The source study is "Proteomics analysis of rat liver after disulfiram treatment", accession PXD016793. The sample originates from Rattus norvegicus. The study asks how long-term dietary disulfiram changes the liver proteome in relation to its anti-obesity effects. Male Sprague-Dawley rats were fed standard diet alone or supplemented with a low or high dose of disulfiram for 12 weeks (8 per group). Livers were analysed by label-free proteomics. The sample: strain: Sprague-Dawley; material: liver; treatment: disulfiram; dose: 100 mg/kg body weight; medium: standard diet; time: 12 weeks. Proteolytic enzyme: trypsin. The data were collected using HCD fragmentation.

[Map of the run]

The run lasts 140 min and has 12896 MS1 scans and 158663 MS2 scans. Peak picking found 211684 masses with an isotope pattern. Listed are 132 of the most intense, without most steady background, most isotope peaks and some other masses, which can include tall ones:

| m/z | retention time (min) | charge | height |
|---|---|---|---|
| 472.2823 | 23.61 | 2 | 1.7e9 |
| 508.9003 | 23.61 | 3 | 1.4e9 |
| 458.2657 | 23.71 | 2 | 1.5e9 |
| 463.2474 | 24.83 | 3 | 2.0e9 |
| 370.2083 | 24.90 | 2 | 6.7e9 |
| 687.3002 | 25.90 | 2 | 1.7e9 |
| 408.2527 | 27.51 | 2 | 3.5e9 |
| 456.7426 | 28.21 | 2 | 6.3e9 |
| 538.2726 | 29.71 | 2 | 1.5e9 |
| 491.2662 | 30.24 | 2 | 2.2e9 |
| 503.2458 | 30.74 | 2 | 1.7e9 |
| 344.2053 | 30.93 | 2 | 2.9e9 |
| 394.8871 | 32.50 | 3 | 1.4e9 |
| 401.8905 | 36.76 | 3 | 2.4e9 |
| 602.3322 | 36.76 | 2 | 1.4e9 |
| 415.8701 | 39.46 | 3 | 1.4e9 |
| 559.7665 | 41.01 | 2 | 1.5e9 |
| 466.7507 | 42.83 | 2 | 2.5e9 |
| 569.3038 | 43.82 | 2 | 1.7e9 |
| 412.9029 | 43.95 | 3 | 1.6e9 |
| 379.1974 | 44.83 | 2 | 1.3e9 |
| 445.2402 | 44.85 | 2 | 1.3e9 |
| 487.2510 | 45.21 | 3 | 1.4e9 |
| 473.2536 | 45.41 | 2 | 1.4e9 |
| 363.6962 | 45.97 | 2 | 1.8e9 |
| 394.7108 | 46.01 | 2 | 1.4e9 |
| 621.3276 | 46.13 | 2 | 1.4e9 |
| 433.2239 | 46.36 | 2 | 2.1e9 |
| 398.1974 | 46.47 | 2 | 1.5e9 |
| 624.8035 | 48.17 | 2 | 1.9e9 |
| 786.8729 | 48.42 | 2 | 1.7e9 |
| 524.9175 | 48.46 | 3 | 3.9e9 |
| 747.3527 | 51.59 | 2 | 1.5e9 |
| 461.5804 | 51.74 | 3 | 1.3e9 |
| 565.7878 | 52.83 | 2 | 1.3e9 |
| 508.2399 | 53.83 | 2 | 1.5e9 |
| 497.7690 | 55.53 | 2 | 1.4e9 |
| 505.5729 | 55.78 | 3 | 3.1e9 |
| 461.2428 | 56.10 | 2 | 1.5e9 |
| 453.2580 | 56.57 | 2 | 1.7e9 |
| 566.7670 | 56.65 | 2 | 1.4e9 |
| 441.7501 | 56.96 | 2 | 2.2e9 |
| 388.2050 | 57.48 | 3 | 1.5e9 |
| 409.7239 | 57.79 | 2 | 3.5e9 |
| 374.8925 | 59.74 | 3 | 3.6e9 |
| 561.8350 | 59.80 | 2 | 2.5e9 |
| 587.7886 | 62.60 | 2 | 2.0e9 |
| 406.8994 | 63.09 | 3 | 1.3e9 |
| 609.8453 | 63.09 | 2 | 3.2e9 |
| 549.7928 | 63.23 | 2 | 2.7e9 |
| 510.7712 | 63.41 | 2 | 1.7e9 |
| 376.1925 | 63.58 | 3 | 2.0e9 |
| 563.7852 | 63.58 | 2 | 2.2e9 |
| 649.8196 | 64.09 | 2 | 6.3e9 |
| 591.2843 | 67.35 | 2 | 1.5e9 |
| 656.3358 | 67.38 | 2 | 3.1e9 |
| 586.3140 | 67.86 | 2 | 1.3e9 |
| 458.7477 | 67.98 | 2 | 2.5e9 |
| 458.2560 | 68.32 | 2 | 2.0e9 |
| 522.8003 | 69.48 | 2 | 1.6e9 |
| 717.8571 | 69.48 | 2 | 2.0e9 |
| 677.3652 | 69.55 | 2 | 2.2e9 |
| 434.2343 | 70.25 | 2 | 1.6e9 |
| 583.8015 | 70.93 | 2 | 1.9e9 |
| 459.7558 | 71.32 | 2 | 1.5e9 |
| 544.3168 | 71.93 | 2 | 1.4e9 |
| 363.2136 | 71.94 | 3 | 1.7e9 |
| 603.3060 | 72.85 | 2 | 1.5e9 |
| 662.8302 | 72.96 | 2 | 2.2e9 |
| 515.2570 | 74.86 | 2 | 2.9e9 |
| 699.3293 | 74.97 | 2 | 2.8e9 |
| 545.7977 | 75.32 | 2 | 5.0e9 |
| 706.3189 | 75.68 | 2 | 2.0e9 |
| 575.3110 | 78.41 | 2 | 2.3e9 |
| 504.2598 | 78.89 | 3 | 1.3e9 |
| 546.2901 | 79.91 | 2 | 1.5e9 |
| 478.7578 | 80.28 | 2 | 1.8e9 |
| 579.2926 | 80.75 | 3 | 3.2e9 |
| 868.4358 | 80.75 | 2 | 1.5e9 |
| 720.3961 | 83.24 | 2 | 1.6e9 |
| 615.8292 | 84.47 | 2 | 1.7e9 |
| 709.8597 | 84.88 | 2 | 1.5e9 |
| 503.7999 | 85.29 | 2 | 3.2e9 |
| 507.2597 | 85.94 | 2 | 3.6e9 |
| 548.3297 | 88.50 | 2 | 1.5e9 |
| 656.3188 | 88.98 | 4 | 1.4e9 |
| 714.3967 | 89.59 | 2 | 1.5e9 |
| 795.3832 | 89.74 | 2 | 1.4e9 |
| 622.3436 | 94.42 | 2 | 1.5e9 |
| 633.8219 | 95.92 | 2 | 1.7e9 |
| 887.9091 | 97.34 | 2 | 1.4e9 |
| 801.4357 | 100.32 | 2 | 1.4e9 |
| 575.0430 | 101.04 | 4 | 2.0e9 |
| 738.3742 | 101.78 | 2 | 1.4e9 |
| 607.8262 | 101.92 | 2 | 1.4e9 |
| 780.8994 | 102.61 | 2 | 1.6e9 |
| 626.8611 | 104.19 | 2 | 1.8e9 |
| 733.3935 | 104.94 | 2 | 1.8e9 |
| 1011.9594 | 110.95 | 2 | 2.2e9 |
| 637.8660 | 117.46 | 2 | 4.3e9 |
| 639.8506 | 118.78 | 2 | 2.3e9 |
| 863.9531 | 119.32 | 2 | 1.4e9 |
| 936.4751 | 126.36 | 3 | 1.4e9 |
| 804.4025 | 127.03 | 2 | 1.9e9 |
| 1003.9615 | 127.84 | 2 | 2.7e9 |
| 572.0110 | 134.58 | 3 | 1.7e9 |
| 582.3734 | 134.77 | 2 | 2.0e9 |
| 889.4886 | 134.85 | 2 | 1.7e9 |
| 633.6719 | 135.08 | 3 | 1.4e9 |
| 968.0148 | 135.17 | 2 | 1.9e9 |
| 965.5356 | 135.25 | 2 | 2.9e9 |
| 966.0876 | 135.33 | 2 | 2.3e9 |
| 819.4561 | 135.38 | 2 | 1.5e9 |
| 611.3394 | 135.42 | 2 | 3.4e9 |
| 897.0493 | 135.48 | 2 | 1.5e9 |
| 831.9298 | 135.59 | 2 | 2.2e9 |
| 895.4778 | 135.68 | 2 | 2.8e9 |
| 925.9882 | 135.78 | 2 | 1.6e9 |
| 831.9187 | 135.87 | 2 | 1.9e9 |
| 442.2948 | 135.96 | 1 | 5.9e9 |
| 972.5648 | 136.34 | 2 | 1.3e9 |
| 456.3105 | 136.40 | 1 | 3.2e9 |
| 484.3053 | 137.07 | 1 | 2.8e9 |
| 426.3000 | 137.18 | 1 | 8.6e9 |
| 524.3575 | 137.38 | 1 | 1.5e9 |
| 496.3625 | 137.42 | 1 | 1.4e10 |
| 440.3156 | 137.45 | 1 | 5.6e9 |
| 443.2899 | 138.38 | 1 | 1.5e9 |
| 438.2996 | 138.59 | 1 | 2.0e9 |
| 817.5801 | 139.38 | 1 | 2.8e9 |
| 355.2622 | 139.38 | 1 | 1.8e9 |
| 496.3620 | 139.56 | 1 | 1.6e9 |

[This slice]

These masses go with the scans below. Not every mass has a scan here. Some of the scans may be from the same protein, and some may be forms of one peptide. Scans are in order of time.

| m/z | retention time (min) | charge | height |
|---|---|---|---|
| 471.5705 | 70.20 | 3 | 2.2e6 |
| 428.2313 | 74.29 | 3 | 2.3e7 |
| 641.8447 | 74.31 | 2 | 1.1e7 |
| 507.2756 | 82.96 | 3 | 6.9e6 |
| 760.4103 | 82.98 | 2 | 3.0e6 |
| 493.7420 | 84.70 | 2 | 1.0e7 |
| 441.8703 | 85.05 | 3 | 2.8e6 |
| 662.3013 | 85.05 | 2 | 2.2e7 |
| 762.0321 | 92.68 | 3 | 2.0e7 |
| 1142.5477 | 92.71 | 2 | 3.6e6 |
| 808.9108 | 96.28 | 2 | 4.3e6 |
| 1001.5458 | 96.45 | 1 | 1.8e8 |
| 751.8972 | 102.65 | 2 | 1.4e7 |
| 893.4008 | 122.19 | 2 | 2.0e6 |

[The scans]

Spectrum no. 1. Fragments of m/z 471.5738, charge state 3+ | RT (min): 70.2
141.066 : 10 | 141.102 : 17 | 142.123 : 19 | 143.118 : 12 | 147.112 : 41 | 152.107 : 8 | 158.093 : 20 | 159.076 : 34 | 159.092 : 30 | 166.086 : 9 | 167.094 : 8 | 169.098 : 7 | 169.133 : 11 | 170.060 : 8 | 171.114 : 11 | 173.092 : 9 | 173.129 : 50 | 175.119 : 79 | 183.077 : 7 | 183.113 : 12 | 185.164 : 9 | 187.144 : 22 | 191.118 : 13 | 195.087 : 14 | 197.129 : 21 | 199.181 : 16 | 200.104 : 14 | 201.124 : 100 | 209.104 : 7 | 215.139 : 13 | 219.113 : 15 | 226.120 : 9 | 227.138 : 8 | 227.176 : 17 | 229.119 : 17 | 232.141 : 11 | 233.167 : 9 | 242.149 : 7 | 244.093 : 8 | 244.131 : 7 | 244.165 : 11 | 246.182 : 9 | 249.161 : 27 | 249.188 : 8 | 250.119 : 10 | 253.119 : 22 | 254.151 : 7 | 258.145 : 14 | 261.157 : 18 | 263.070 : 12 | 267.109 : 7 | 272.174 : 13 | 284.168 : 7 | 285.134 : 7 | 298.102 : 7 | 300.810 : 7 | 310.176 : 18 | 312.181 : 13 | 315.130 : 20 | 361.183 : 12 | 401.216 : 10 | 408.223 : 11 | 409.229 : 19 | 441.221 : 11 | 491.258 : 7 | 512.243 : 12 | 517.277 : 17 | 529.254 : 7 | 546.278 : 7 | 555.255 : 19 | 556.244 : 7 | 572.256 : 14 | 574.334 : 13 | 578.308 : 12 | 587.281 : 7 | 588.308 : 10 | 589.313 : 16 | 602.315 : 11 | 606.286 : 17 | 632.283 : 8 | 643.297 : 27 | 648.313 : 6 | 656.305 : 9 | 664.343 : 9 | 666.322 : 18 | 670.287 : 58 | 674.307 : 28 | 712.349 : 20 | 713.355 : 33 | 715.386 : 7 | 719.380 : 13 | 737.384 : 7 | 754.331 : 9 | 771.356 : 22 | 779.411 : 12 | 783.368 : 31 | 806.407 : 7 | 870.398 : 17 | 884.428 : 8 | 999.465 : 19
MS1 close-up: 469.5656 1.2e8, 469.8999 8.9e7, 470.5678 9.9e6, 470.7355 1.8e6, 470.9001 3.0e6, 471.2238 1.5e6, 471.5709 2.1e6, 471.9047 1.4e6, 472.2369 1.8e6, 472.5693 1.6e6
Assigned peaks: {"y1-NH3": 158.093, "y1": 175.119, "a2": 187.144, "b2-H2O": 197.129, "b2": 215.139, "y2": 312.181, "y3": 441.221, "b5-NH3": 512.243, "b5": 529.254, "y9-H2O(2+)": 555.255, "y4": 572.256, "y5": 643.297, "y6-NH3": 754.331, "y6": 771.356, "y7": 884.428, "y8": 999.465}
ID: LTAQDIQAMEHR - 90%
From: Peroxisome assembly protein 12 (Pex12, O88177)

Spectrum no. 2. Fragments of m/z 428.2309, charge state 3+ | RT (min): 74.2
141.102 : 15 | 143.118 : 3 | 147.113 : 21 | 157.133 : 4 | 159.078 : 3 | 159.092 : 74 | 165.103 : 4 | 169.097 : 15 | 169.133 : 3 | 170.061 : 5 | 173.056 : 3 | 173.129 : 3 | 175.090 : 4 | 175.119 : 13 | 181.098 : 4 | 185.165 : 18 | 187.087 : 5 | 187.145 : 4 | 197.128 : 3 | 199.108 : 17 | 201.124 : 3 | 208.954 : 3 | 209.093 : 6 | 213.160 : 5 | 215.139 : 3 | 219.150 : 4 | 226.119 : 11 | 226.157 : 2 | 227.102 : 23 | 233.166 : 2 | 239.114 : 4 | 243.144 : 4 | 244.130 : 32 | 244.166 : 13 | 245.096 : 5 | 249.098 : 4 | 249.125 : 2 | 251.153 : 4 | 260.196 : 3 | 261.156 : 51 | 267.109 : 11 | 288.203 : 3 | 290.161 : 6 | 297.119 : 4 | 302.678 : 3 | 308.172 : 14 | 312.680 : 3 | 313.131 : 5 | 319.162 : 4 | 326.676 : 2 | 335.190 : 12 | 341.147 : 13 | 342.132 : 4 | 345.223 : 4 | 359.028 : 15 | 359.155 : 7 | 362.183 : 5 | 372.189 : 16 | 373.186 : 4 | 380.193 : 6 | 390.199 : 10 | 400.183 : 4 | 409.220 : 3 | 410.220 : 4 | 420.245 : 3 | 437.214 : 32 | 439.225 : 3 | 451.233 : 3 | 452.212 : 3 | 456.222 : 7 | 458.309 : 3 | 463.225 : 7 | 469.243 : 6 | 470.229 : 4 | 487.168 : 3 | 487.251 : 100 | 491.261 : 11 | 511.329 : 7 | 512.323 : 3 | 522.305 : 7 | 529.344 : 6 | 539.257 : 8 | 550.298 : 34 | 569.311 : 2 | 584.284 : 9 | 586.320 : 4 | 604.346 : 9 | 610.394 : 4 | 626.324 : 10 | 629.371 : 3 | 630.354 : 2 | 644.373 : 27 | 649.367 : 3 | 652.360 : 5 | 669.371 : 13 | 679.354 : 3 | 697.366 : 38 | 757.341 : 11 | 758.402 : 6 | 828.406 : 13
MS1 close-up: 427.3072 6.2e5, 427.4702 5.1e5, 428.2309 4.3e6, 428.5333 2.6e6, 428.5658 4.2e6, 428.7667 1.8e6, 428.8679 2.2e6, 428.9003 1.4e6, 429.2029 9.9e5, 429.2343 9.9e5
Assigned peaks: {"a2": 143.118, "y1": 147.113, "y3-NH3(2+)": 187.087, "y2-H2O": 243.144, "y4(2+)": 244.130, "y2": 261.156, "b3-H2O": 290.161, "b3": 308.172, "PEN internal": 341.147, "IHE-H2O internal": 362.183, "y3-H2O": 372.189, "IHE internal": 380.193, "y3": 390.199, "a4": 409.220, "b4": 437.214, "y4-H2O": 469.243, "y4-NH3": 470.229, "y4": 487.251, "a5": 522.305, "b5": 550.298, "y5": 586.320, "a6": 669.371, "b6-H2O": 679.354, "b6": 697.366}
ID: GIHELFVPENK - 99%
From: 3'-phosphoadenosine 5'-phosphosulfate synthase 2 (Papss2, F7FL77)
Probably mixed in: VLDALVAR [z=2] - y1 175.119, b2 213.160, y3 345.223, y4 458.309, y5 529.344, y6 644.373

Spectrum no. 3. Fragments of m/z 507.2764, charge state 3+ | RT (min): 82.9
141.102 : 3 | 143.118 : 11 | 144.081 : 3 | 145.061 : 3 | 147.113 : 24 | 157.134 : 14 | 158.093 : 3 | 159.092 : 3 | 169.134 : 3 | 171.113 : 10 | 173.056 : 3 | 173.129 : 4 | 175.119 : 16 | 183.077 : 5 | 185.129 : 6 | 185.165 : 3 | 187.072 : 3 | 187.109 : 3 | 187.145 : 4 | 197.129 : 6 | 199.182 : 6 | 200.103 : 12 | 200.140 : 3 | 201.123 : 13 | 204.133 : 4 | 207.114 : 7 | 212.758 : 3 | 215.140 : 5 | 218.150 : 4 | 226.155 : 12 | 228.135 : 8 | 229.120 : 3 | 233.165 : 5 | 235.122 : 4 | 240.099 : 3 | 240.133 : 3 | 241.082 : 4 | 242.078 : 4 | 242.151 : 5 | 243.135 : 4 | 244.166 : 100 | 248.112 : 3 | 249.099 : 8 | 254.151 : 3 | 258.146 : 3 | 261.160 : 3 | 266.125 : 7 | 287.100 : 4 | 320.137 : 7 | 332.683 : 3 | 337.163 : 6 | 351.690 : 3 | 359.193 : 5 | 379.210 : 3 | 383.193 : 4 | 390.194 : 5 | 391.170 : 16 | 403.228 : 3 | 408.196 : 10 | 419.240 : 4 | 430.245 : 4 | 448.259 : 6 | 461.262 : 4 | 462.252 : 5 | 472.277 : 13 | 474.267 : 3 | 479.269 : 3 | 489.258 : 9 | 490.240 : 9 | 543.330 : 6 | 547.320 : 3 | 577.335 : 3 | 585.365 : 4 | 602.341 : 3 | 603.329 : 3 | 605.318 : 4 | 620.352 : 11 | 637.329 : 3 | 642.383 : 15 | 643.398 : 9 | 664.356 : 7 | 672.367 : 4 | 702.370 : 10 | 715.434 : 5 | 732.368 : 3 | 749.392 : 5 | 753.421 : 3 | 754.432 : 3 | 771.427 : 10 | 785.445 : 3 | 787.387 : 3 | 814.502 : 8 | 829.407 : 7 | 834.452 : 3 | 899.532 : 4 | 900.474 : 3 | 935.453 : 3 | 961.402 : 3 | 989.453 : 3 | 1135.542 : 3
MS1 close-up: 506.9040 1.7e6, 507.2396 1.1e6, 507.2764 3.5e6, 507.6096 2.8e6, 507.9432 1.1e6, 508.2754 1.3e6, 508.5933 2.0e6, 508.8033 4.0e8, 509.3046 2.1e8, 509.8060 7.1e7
Assigned peaks: {"AV-CO internal": 143.118, "y1": 147.113, "AV internal": 171.113, "EG internal": 187.072, "LD-CO internal": 201.123, "LE-CO internal": 215.140, "y2-H2O": 226.155, "LD internal": 229.120, "AAV internal": 242.151, "LE internal": 243.135, "y2": 244.166, "b2-H2O": 248.112, "b2-NH3": 249.099, "b2": 266.125, "b3-NH3": 320.137, "b3": 337.163, "y3": 359.193, "HAAV internal": 379.210, "b4-H2O": 390.194, "b4-NH3": 391.170, "b4": 408.196, "y4": 472.277, "b5-H2O": 489.258, "b5-NH3": 490.240, "y5": 585.365, "b6-H2O": 602.341, "b6-NH3": 603.329, "b6": 620.352, "y6": 642.383, "b7-NH3": 732.368, "b7": 749.392, "y7-H2O": 753.421, "y7": 771.427, "y8": 900.474, "b9": 935.453}
ID: QHAAVLEEGILDPK - 99%
From: 3'-phosphoadenosine 5'-phosphosulfate synthase 2 (Papss2, F7FL77)

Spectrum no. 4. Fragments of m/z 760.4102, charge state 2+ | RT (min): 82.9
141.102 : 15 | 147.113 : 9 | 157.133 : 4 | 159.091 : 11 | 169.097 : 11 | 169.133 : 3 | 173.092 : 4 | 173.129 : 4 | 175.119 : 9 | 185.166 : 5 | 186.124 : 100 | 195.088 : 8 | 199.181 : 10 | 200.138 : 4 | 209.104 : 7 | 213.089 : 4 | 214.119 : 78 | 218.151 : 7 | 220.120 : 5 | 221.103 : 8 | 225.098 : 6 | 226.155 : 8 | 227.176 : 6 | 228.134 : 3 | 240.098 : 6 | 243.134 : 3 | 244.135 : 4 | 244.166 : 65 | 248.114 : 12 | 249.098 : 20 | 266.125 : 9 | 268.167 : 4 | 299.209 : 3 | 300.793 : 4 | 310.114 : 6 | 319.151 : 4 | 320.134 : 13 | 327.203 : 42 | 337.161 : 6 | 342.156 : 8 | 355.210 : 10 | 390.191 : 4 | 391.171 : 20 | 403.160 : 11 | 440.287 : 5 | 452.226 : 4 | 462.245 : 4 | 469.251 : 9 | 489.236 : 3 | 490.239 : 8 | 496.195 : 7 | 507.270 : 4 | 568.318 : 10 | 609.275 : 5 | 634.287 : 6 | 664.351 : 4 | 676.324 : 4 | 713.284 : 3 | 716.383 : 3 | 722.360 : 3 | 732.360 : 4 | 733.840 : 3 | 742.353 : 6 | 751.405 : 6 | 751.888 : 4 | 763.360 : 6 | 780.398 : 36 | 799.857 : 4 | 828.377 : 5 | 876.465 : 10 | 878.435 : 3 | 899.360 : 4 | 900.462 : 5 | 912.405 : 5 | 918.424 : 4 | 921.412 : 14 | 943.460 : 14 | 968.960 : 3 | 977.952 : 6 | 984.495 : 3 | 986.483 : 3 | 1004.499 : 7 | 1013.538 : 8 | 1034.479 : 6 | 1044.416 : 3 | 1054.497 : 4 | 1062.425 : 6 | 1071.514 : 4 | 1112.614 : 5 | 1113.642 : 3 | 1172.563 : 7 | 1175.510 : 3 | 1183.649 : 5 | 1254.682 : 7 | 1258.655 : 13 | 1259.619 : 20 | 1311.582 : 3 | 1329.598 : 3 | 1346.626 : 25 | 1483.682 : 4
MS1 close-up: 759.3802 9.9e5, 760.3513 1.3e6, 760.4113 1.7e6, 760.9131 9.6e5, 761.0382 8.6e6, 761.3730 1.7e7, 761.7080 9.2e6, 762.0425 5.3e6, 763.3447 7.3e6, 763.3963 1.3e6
The same neutral mass as scan 3, at another charge and at about the same time. The peaks in common include that scan's b2, b3, y1, y2 and y8.
Assigned peaks: {"y1": 147.113, "y2-H2O": 226.155, "y2": 244.166, "b2-H2O": 248.114, "b2-NH3": 249.098, "b2": 266.125, "b3-H2O": 319.151, "b3-NH3": 320.134, "b3": 337.161, "b4-H2O": 390.191, "b4-NH3": 391.171, "b5-NH3": 490.239, "b5": 507.270, "b7-NH3": 732.360, "precursor-H2O(2+)": 751.405, "precursor-NH3(2+)": 751.888, "b8": 878.435, "y8": 900.462, "b9-NH3": 918.424, "y9": 1013.538, "y10": 1112.614, "y11": 1183.649, "y12": 1254.682, "b12-H2O": 1258.655, "b12-NH3": 1259.619}
ID: QHAAVLEEGILDPK - 99%
From: 3'-phosphoadenosine 5'-phosphosulfate synthase 2 (Papss2, F7FL77)

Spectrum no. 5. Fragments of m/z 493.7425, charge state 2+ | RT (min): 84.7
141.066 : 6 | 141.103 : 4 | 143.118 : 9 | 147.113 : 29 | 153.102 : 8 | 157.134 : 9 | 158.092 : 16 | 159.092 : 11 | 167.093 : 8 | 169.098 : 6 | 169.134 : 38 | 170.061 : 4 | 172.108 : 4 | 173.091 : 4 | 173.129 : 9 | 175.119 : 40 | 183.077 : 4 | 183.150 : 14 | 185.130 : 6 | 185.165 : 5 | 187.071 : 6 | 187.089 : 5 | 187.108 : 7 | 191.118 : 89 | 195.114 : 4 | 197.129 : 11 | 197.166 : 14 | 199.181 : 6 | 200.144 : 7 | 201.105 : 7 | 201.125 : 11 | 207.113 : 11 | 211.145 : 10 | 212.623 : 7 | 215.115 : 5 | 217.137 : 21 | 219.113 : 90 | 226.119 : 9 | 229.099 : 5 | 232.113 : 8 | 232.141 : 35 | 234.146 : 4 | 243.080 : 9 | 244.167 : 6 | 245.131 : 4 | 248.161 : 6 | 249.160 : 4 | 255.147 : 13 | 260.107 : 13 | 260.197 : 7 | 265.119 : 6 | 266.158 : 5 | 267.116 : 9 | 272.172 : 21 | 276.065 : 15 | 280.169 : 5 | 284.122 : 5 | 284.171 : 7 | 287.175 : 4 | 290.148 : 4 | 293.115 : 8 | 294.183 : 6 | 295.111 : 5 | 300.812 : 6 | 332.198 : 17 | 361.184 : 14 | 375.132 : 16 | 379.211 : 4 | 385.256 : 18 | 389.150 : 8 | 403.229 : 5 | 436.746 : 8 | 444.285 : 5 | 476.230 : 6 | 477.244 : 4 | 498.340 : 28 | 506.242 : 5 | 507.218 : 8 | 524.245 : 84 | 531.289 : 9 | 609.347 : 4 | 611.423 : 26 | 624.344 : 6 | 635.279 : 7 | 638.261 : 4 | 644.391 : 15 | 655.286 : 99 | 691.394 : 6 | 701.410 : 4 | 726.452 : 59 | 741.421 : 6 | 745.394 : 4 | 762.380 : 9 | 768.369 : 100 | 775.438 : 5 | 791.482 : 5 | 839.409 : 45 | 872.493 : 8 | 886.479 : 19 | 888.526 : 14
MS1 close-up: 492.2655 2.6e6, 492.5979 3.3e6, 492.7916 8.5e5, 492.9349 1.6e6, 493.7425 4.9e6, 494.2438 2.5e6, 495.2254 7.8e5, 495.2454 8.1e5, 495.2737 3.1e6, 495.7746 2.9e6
Assigned peaks: {"AL-CO internal": 157.134, "y1-NH3": 158.092, "y1": 175.119, "AL internal": 185.130, "EG internal": 187.071, "a2": 191.118, "b2-H2O": 201.105, "y2-NH3": 215.115, "LM-CO internal": 217.137, "b2": 219.113, "y2": 232.141, "LM internal": 245.131, "YE-CO internal": 265.119, "MY-CO internal": 267.116, "YE internal": 293.115, "MY internal": 295.111, "b3": 332.198, "y3": 361.184, "y4-H2O": 506.242, "y4-NH3": 507.218, "y4": 524.245, "y5-NH3": 638.261, "y5": 655.286, "y6": 768.369, "y7": 839.409}
ID: FALMYEGR - 99%
From: 3'-phosphoadenosine 5'-phosphosulfate synthase 2 (Papss2, F7FL77)

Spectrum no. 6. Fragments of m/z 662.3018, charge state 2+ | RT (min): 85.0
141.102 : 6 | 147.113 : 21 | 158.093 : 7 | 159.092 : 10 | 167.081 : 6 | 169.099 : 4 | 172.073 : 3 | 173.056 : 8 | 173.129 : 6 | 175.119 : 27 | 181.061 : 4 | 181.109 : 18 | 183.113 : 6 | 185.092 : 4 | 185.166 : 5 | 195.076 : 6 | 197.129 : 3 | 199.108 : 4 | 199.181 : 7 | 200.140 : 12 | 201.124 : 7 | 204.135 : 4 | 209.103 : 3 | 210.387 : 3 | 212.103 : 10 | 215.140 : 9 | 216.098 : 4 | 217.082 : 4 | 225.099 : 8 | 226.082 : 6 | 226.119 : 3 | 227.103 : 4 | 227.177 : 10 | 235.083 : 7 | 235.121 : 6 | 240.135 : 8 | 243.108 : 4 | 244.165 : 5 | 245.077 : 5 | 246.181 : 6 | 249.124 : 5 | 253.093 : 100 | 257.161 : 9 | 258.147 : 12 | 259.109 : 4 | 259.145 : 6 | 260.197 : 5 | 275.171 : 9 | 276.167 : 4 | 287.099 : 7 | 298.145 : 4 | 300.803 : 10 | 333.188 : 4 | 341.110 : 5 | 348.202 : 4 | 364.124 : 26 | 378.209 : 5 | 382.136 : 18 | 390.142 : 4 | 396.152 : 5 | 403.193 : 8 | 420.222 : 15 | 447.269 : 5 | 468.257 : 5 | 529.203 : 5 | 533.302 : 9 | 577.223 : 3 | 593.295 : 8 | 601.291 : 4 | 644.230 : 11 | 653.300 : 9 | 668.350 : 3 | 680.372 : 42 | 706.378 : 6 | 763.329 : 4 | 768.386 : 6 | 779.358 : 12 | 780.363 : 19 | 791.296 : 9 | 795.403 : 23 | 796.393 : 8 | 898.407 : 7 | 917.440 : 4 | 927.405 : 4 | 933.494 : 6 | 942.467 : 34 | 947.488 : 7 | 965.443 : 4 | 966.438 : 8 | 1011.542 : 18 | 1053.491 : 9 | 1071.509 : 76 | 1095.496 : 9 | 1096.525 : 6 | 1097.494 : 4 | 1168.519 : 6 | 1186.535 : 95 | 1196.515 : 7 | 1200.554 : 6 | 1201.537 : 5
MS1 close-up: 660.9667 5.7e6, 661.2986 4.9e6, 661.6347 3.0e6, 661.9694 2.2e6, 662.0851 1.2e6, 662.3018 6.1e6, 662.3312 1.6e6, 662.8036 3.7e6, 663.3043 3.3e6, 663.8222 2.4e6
Assigned peaks: {"y1-NH3": 158.093, "IS-CO internal": 173.129, "y1": 175.119, "IS-H2O internal": 183.113, "IS internal": 201.124, "DE-CO internal": 217.082, "a2": 225.099, "b2-H2O": 235.083, "ISG-H2O internal": 240.135, "DE internal": 245.077, "b2": 253.093, "ISG internal": 258.147, "y2": 276.167, "y3": 333.188, "b3-H2O": 364.124, "b3": 382.136, "b6(2+)": 396.152, "y4-NH3": 403.193, "y4": 420.222, "b4": 529.203, "y5": 533.302, "b5": 644.230, "precursor-H2O(2+)": 653.300, "y6": 680.372, "b6": 791.296, "y7": 795.403, "y8": 942.467, "y9-H2O": 1053.491, "y9": 1071.509, "y10-H2O": 1168.519, "y10": 1186.535}
ID: HDEFDFISGTR - 99%
From: 3'-phosphoadenosine 5'-phosphosulfate synthase 2 (Papss2, F7FL77)

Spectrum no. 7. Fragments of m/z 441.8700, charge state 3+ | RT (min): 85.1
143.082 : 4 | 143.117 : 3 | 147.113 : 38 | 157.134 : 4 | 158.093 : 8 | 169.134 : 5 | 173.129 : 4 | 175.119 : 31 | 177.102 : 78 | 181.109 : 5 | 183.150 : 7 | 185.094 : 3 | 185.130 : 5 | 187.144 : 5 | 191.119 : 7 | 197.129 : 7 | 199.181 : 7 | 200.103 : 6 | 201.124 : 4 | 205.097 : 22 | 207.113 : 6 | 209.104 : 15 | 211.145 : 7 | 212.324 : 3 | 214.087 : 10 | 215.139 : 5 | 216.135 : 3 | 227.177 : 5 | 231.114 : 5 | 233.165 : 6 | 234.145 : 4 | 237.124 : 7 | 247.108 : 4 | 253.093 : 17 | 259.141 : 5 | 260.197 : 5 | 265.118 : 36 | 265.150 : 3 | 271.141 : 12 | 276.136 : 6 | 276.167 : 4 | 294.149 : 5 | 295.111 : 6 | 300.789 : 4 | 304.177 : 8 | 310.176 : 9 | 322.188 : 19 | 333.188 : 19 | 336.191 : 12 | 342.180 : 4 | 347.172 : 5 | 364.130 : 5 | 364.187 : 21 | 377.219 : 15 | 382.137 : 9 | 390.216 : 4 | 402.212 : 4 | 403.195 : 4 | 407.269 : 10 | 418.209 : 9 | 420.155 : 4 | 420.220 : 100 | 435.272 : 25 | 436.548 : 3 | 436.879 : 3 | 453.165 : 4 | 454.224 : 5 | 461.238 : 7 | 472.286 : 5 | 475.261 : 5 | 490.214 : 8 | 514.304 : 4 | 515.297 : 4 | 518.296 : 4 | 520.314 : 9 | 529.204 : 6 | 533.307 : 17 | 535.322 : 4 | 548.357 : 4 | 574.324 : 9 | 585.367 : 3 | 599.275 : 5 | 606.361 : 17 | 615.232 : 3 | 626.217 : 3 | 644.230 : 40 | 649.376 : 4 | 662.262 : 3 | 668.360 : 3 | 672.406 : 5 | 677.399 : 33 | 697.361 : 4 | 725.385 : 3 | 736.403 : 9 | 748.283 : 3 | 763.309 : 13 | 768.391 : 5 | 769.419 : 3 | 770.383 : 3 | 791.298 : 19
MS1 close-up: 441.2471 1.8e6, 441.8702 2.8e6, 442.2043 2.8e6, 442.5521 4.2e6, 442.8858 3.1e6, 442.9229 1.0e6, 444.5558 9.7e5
The same neutral mass as scan 6, at another charge and at about the same time. Shared peaks include that scan's b4, b5, b6, y1, y2, y3, y4 and y5.
Assigned peaks: {"y1-NH3": 158.093, "y1": 175.119, "b2": 253.093, "y2-NH3": 259.141, "y2": 276.167, "y3": 333.188, "b3": 382.137, "y4-H2O": 402.212, "y4-NH3": 403.195, "y4": 420.220, "y5-H2O": 515.297, "b4": 529.204, "y5": 533.307, "b5-H2O": 626.217, "b5": 644.230, "a6": 763.309, "b6": 791.298}
ID: HDEFDFISGTR - 99%
From: 3'-phosphoadenosine 5'-phosphosulfate synthase 2 (Papss2, F7FL77)

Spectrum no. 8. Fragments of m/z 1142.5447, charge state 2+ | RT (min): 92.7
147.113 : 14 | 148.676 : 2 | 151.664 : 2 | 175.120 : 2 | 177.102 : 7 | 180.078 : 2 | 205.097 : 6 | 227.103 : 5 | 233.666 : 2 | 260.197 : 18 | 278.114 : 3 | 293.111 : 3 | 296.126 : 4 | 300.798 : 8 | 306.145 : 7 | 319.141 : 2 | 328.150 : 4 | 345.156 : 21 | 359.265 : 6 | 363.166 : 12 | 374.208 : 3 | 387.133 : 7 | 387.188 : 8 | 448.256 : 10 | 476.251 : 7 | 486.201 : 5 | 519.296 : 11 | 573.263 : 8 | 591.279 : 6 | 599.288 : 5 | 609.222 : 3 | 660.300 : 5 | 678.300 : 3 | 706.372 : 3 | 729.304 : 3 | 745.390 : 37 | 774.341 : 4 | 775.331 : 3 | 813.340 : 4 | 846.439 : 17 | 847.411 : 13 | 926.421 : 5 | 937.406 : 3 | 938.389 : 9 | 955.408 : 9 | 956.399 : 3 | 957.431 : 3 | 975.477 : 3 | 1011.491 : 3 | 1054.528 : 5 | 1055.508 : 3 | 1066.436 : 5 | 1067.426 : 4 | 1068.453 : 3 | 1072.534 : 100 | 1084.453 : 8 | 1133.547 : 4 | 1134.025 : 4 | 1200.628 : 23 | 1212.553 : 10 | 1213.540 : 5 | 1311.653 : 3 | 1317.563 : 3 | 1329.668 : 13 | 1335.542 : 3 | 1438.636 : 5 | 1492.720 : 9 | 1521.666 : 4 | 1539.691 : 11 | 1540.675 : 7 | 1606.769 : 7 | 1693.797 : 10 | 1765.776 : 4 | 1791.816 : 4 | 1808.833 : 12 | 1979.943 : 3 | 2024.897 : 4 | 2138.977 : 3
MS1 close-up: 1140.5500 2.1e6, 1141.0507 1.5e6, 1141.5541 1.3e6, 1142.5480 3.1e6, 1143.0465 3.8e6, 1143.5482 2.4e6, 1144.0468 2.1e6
Assigned peaks: {"y1": 147.113, "a2": 177.102, "b2": 205.097, "PE internal": 227.103, "y2": 260.197, "NY internal": 278.114, "YE internal": 293.111, "b3": 306.145, "PET internal": 328.150, "b4-H2O": 345.156, "y3": 359.265, "b4": 363.166, "PEC(cam) internal": 387.133, "TGID internal": 387.188, "a5": 448.256, "b5": 476.251, "PEC(cam)V internal": 486.201, "y4": 519.296, "b6-H2O": 573.263, "b6": 591.279, "PEC(cam)VL internal": 599.288, "b7-H2O": 660.300, "b7": 678.300, "y6": 745.390, "b8-H2O": 774.341, "b8-NH3": 775.331, "y7": 846.439, "y14(2+)": 847.411, "b9-H2O": 937.406, "b9-NH3": 938.389, "b9": 955.408, "y8": 975.477, "y9-H2O": 1054.528, "y9-NH3": 1055.508, "b10-H2O": 1066.436, "b10-NH3": 1067.426, "y9": 1072.534, "b10": 1084.453, "precursor-H2O(2+)": 1133.547, "precursor-NH3(2+)": 1134.025, "y10": 1200.628, "b11": 1212.553, "y11-H2O": 1311.653, "y11": 1329.668, "b13": 1438.636, "y12": 1492.720, "b14-H2O": 1521.666, "b14": 1539.691, "y13": 1606.769, "y14": 1693.797, "b16": 1765.776, "y15-NH3": 1791.816, "y15": 1808.833, "b18": 2024.897}
ID: GFTGIDSNYEKPETPEC(cam)VLK - 99%
From: 3'-phosphoadenosine 5'-phosphosulfate synthase 2 (Papss2, F7FL77)

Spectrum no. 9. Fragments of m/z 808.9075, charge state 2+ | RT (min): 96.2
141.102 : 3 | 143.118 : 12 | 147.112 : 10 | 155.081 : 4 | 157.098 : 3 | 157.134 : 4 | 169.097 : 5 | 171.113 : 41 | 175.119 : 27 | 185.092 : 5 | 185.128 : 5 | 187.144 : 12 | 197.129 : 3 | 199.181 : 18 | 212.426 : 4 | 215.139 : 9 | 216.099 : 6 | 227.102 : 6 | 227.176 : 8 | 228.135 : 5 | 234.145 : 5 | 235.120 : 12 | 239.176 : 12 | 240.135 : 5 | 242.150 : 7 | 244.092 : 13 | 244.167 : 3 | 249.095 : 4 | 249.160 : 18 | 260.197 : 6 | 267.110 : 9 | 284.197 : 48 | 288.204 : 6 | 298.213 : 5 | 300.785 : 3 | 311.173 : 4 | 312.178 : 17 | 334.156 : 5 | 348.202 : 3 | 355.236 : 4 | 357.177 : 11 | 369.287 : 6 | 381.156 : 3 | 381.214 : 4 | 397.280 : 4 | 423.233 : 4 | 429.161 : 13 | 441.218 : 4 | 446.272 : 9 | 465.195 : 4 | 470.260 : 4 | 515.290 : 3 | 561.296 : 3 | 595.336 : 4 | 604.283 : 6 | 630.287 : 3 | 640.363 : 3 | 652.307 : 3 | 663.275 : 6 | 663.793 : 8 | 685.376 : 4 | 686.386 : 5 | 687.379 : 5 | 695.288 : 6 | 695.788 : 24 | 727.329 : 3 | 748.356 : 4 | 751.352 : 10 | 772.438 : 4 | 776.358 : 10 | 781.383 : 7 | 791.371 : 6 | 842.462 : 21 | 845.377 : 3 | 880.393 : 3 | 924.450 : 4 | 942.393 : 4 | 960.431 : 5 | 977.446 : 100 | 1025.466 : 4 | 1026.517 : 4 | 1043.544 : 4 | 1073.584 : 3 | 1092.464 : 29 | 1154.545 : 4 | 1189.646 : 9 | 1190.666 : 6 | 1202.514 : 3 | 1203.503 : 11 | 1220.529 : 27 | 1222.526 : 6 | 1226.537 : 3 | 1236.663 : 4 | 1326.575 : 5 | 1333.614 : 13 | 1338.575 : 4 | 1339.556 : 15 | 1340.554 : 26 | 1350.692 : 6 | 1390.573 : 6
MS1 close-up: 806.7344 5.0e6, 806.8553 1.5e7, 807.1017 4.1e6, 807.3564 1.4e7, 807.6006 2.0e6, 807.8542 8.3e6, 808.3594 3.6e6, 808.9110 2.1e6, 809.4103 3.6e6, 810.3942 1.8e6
Assigned peaks: {"a2": 143.118, "AL-CO internal": 157.134, "b2": 171.113, "y1": 175.119, "AL internal": 185.128, "LL-CO internal": 199.181, "QD-CO internal": 216.099, "PE internal": 227.102, "LL internal": 227.176, "LQ internal": 242.150, "QD internal": 244.092, "EH internal": 267.110, "b3": 284.197, "ALL internal": 298.213, "y2": 312.178, "LLQ internal": 355.236, "LQD internal": 357.177, "a4": 369.287, "b4": 397.280, "y3": 441.218, "LLQD internal": 470.260, "y4": 604.283, "b6": 640.363, "y5": 751.352, "y6": 880.393, "y7": 977.446, "y8": 1092.464, "y9-H2O": 1202.514, "y9-NH3": 1203.503, "y9": 1220.529, "y10": 1333.614}
ID: VALLQDPEFYEHR - 99%
From: 3'-phosphoadenosine 5'-phosphosulfate synthase 2 (Papss2, F7FL77)

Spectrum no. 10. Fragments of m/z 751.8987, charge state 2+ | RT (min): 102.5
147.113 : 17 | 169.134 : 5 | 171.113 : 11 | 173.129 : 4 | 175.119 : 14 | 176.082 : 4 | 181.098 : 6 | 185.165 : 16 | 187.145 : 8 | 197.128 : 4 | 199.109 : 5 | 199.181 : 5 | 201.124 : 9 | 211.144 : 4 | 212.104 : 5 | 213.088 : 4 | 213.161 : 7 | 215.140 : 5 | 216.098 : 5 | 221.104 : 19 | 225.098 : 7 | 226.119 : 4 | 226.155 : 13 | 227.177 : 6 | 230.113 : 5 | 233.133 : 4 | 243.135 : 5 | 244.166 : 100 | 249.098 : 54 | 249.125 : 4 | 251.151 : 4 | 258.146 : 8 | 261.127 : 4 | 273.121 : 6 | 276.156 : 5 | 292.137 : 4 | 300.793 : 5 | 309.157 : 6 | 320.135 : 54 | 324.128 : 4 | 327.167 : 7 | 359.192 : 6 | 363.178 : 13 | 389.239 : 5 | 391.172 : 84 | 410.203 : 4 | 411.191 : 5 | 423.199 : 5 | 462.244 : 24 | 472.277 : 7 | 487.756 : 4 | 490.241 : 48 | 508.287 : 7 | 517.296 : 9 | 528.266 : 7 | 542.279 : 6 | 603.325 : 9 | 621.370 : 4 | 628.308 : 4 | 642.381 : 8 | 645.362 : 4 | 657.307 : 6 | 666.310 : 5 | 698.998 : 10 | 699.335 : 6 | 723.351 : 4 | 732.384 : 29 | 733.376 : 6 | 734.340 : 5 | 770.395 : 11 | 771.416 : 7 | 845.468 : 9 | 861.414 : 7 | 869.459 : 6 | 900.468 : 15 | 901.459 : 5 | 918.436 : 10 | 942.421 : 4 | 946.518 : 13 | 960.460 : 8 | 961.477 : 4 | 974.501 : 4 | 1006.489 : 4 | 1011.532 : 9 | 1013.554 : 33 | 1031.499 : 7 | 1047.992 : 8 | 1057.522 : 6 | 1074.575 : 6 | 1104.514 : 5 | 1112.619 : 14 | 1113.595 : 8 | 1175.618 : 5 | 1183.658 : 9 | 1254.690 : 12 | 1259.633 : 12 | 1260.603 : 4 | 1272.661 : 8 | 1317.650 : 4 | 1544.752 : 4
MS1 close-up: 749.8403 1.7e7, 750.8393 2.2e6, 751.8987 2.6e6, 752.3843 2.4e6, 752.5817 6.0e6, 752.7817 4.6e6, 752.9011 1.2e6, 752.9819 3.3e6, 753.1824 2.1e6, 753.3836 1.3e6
Against scan 4, this peptide measures about 17.02 Da lighter. Recurring here: scan 4's y1, y2, y8, y9, y10, y11 and y12. Shifted by that mass: that scan's b2 to 249.098, b3 to 320.135, b5 to 490.241, b8 to 861.414.
Assigned peaks: {"y1": 147.113, "AV internal": 171.113, "VL-CO internal": 185.165, "IL-CO internal": 199.181, "DP internal": 213.088, "VL internal": 213.161, "LE-CO internal": 215.140, "a2": 221.104, "y2-H2O": 226.155, "IL internal": 227.177, "LE internal": 243.135, "y2": 244.166, "b2": 249.098, "a3": 292.137, "b3": 320.135, "y3": 359.192, "a4": 363.178, "b4": 391.172, "a5": 462.244, "y4": 472.277, "b5": 490.241, "b6": 603.325, "y6": 642.381, "b8": 861.414, "y8": 900.468, "b9": 918.436, "y9": 1013.554, "y10": 1112.619, "y11": 1183.658, "y12": 1254.690, "b12": 1259.633}
ID: (pyro)-QHAAVLEEGILDPK - 99%
From: 3'-phosphoadenosine 5'-phosphosulfate synthase 2 (Papss2, F7FL77)

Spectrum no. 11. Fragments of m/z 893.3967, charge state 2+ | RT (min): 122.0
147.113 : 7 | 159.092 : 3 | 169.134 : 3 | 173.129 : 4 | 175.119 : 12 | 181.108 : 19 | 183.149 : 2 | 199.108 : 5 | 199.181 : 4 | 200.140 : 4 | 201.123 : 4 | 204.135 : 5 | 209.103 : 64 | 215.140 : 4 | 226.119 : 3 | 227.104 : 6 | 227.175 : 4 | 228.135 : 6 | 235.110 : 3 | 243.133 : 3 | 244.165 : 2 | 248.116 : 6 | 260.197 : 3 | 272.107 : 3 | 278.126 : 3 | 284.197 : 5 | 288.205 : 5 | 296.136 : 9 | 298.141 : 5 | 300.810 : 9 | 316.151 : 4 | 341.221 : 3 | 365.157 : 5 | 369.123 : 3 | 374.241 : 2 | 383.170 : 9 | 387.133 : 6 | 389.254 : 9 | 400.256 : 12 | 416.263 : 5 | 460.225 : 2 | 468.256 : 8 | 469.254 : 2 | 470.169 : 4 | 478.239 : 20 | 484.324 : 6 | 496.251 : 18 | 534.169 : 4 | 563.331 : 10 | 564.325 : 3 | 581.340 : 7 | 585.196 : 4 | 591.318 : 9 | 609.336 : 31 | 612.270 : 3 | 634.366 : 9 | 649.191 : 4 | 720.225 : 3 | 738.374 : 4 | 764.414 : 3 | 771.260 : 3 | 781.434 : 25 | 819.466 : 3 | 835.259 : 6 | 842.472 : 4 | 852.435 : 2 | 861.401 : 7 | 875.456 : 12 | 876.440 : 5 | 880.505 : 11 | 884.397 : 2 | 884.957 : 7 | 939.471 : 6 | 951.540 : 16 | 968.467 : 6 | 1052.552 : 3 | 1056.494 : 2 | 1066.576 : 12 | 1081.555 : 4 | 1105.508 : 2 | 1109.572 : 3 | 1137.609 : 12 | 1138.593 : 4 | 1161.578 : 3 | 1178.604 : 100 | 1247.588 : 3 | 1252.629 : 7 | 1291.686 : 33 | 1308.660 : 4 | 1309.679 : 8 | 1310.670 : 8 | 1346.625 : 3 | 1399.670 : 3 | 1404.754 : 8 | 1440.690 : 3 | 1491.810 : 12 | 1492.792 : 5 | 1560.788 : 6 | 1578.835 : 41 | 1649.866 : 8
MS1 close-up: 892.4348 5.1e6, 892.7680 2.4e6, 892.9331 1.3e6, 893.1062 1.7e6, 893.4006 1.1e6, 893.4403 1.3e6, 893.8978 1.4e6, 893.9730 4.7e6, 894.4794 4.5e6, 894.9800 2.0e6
Assigned peaks: {"y1": 175.119, "b2": 272.107, "y2": 288.205, "b3-H2O": 369.123, "b3": 387.133, "y3": 416.263, "b4-CH4SO": 470.169, "b4": 534.169, "y4": 563.331, "b5-CH4SO": 585.196, "y5": 634.366, "b5": 649.191, "b6": 720.225, "y6-NH3": 764.414, "b7-CH4SO": 771.260, "y6": 781.434, "b7": 835.259, "precursor-CH4SO(2+)": 861.401, "y7": 880.505, "precursor-H2O(2+)": 884.397, "y8": 951.540, "y9": 1066.576, "y10": 1137.609, "y11": 1252.629, "y12": 1399.670}
ID: C(pyrocam)KDM(ox)DADAVFAFQLR - 75%
From: 3'-phosphoadenosine 5'-phosphosulfate synthase 2 (Papss2, F7FL77), if the peptide is right

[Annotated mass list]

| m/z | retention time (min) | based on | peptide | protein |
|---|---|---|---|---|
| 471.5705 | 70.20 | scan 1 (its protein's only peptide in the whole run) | LTAQDIQAMEHR | Pex12 (rests on one peptide) |
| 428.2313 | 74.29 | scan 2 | GIHELFVPENK | Papss2 |
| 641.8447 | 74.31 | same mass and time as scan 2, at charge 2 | GIHELFVPENK | Papss2 |
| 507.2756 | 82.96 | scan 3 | QHAAVLEEGILDPK | Papss2 |
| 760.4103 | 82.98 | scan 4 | QHAAVLEEGILDPK | Papss2 |
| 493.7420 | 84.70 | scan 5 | FALMYEGR | Papss2 |
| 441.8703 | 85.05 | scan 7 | HDEFDFISGTR | Papss2 |
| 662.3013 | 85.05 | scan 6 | HDEFDFISGTR | Papss2 |
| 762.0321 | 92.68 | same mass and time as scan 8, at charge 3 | GFTGIDSNYEKPETPEC(cam)VLK | Papss2 |
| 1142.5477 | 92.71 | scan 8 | GFTGIDSNYEKPETPEC(cam)VLK | Papss2 |
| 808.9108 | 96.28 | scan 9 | VALLQDPEFYEHR | Papss2 |
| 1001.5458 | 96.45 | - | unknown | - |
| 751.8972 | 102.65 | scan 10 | (pyro)-QHAAVLEEGILDPK | Papss2 |
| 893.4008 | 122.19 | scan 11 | C(pyrocam)KDM(ox)DADAVFAFQLR (uncertain) | Papss2, if the peptide is right |

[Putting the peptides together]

- Scans 2, 3, 4, 5, 6, 7, 8, 9 and 10: 6 peptides of 3'-phosphoadenosine 5'-phosphosulfate synthase 2 (Papss2, F7FL77). These scans cover residues 173-192, 222-232, 320-327, 329-341, 465-478 and 574-584 of its 619 residues. Scan 11 may belong here too.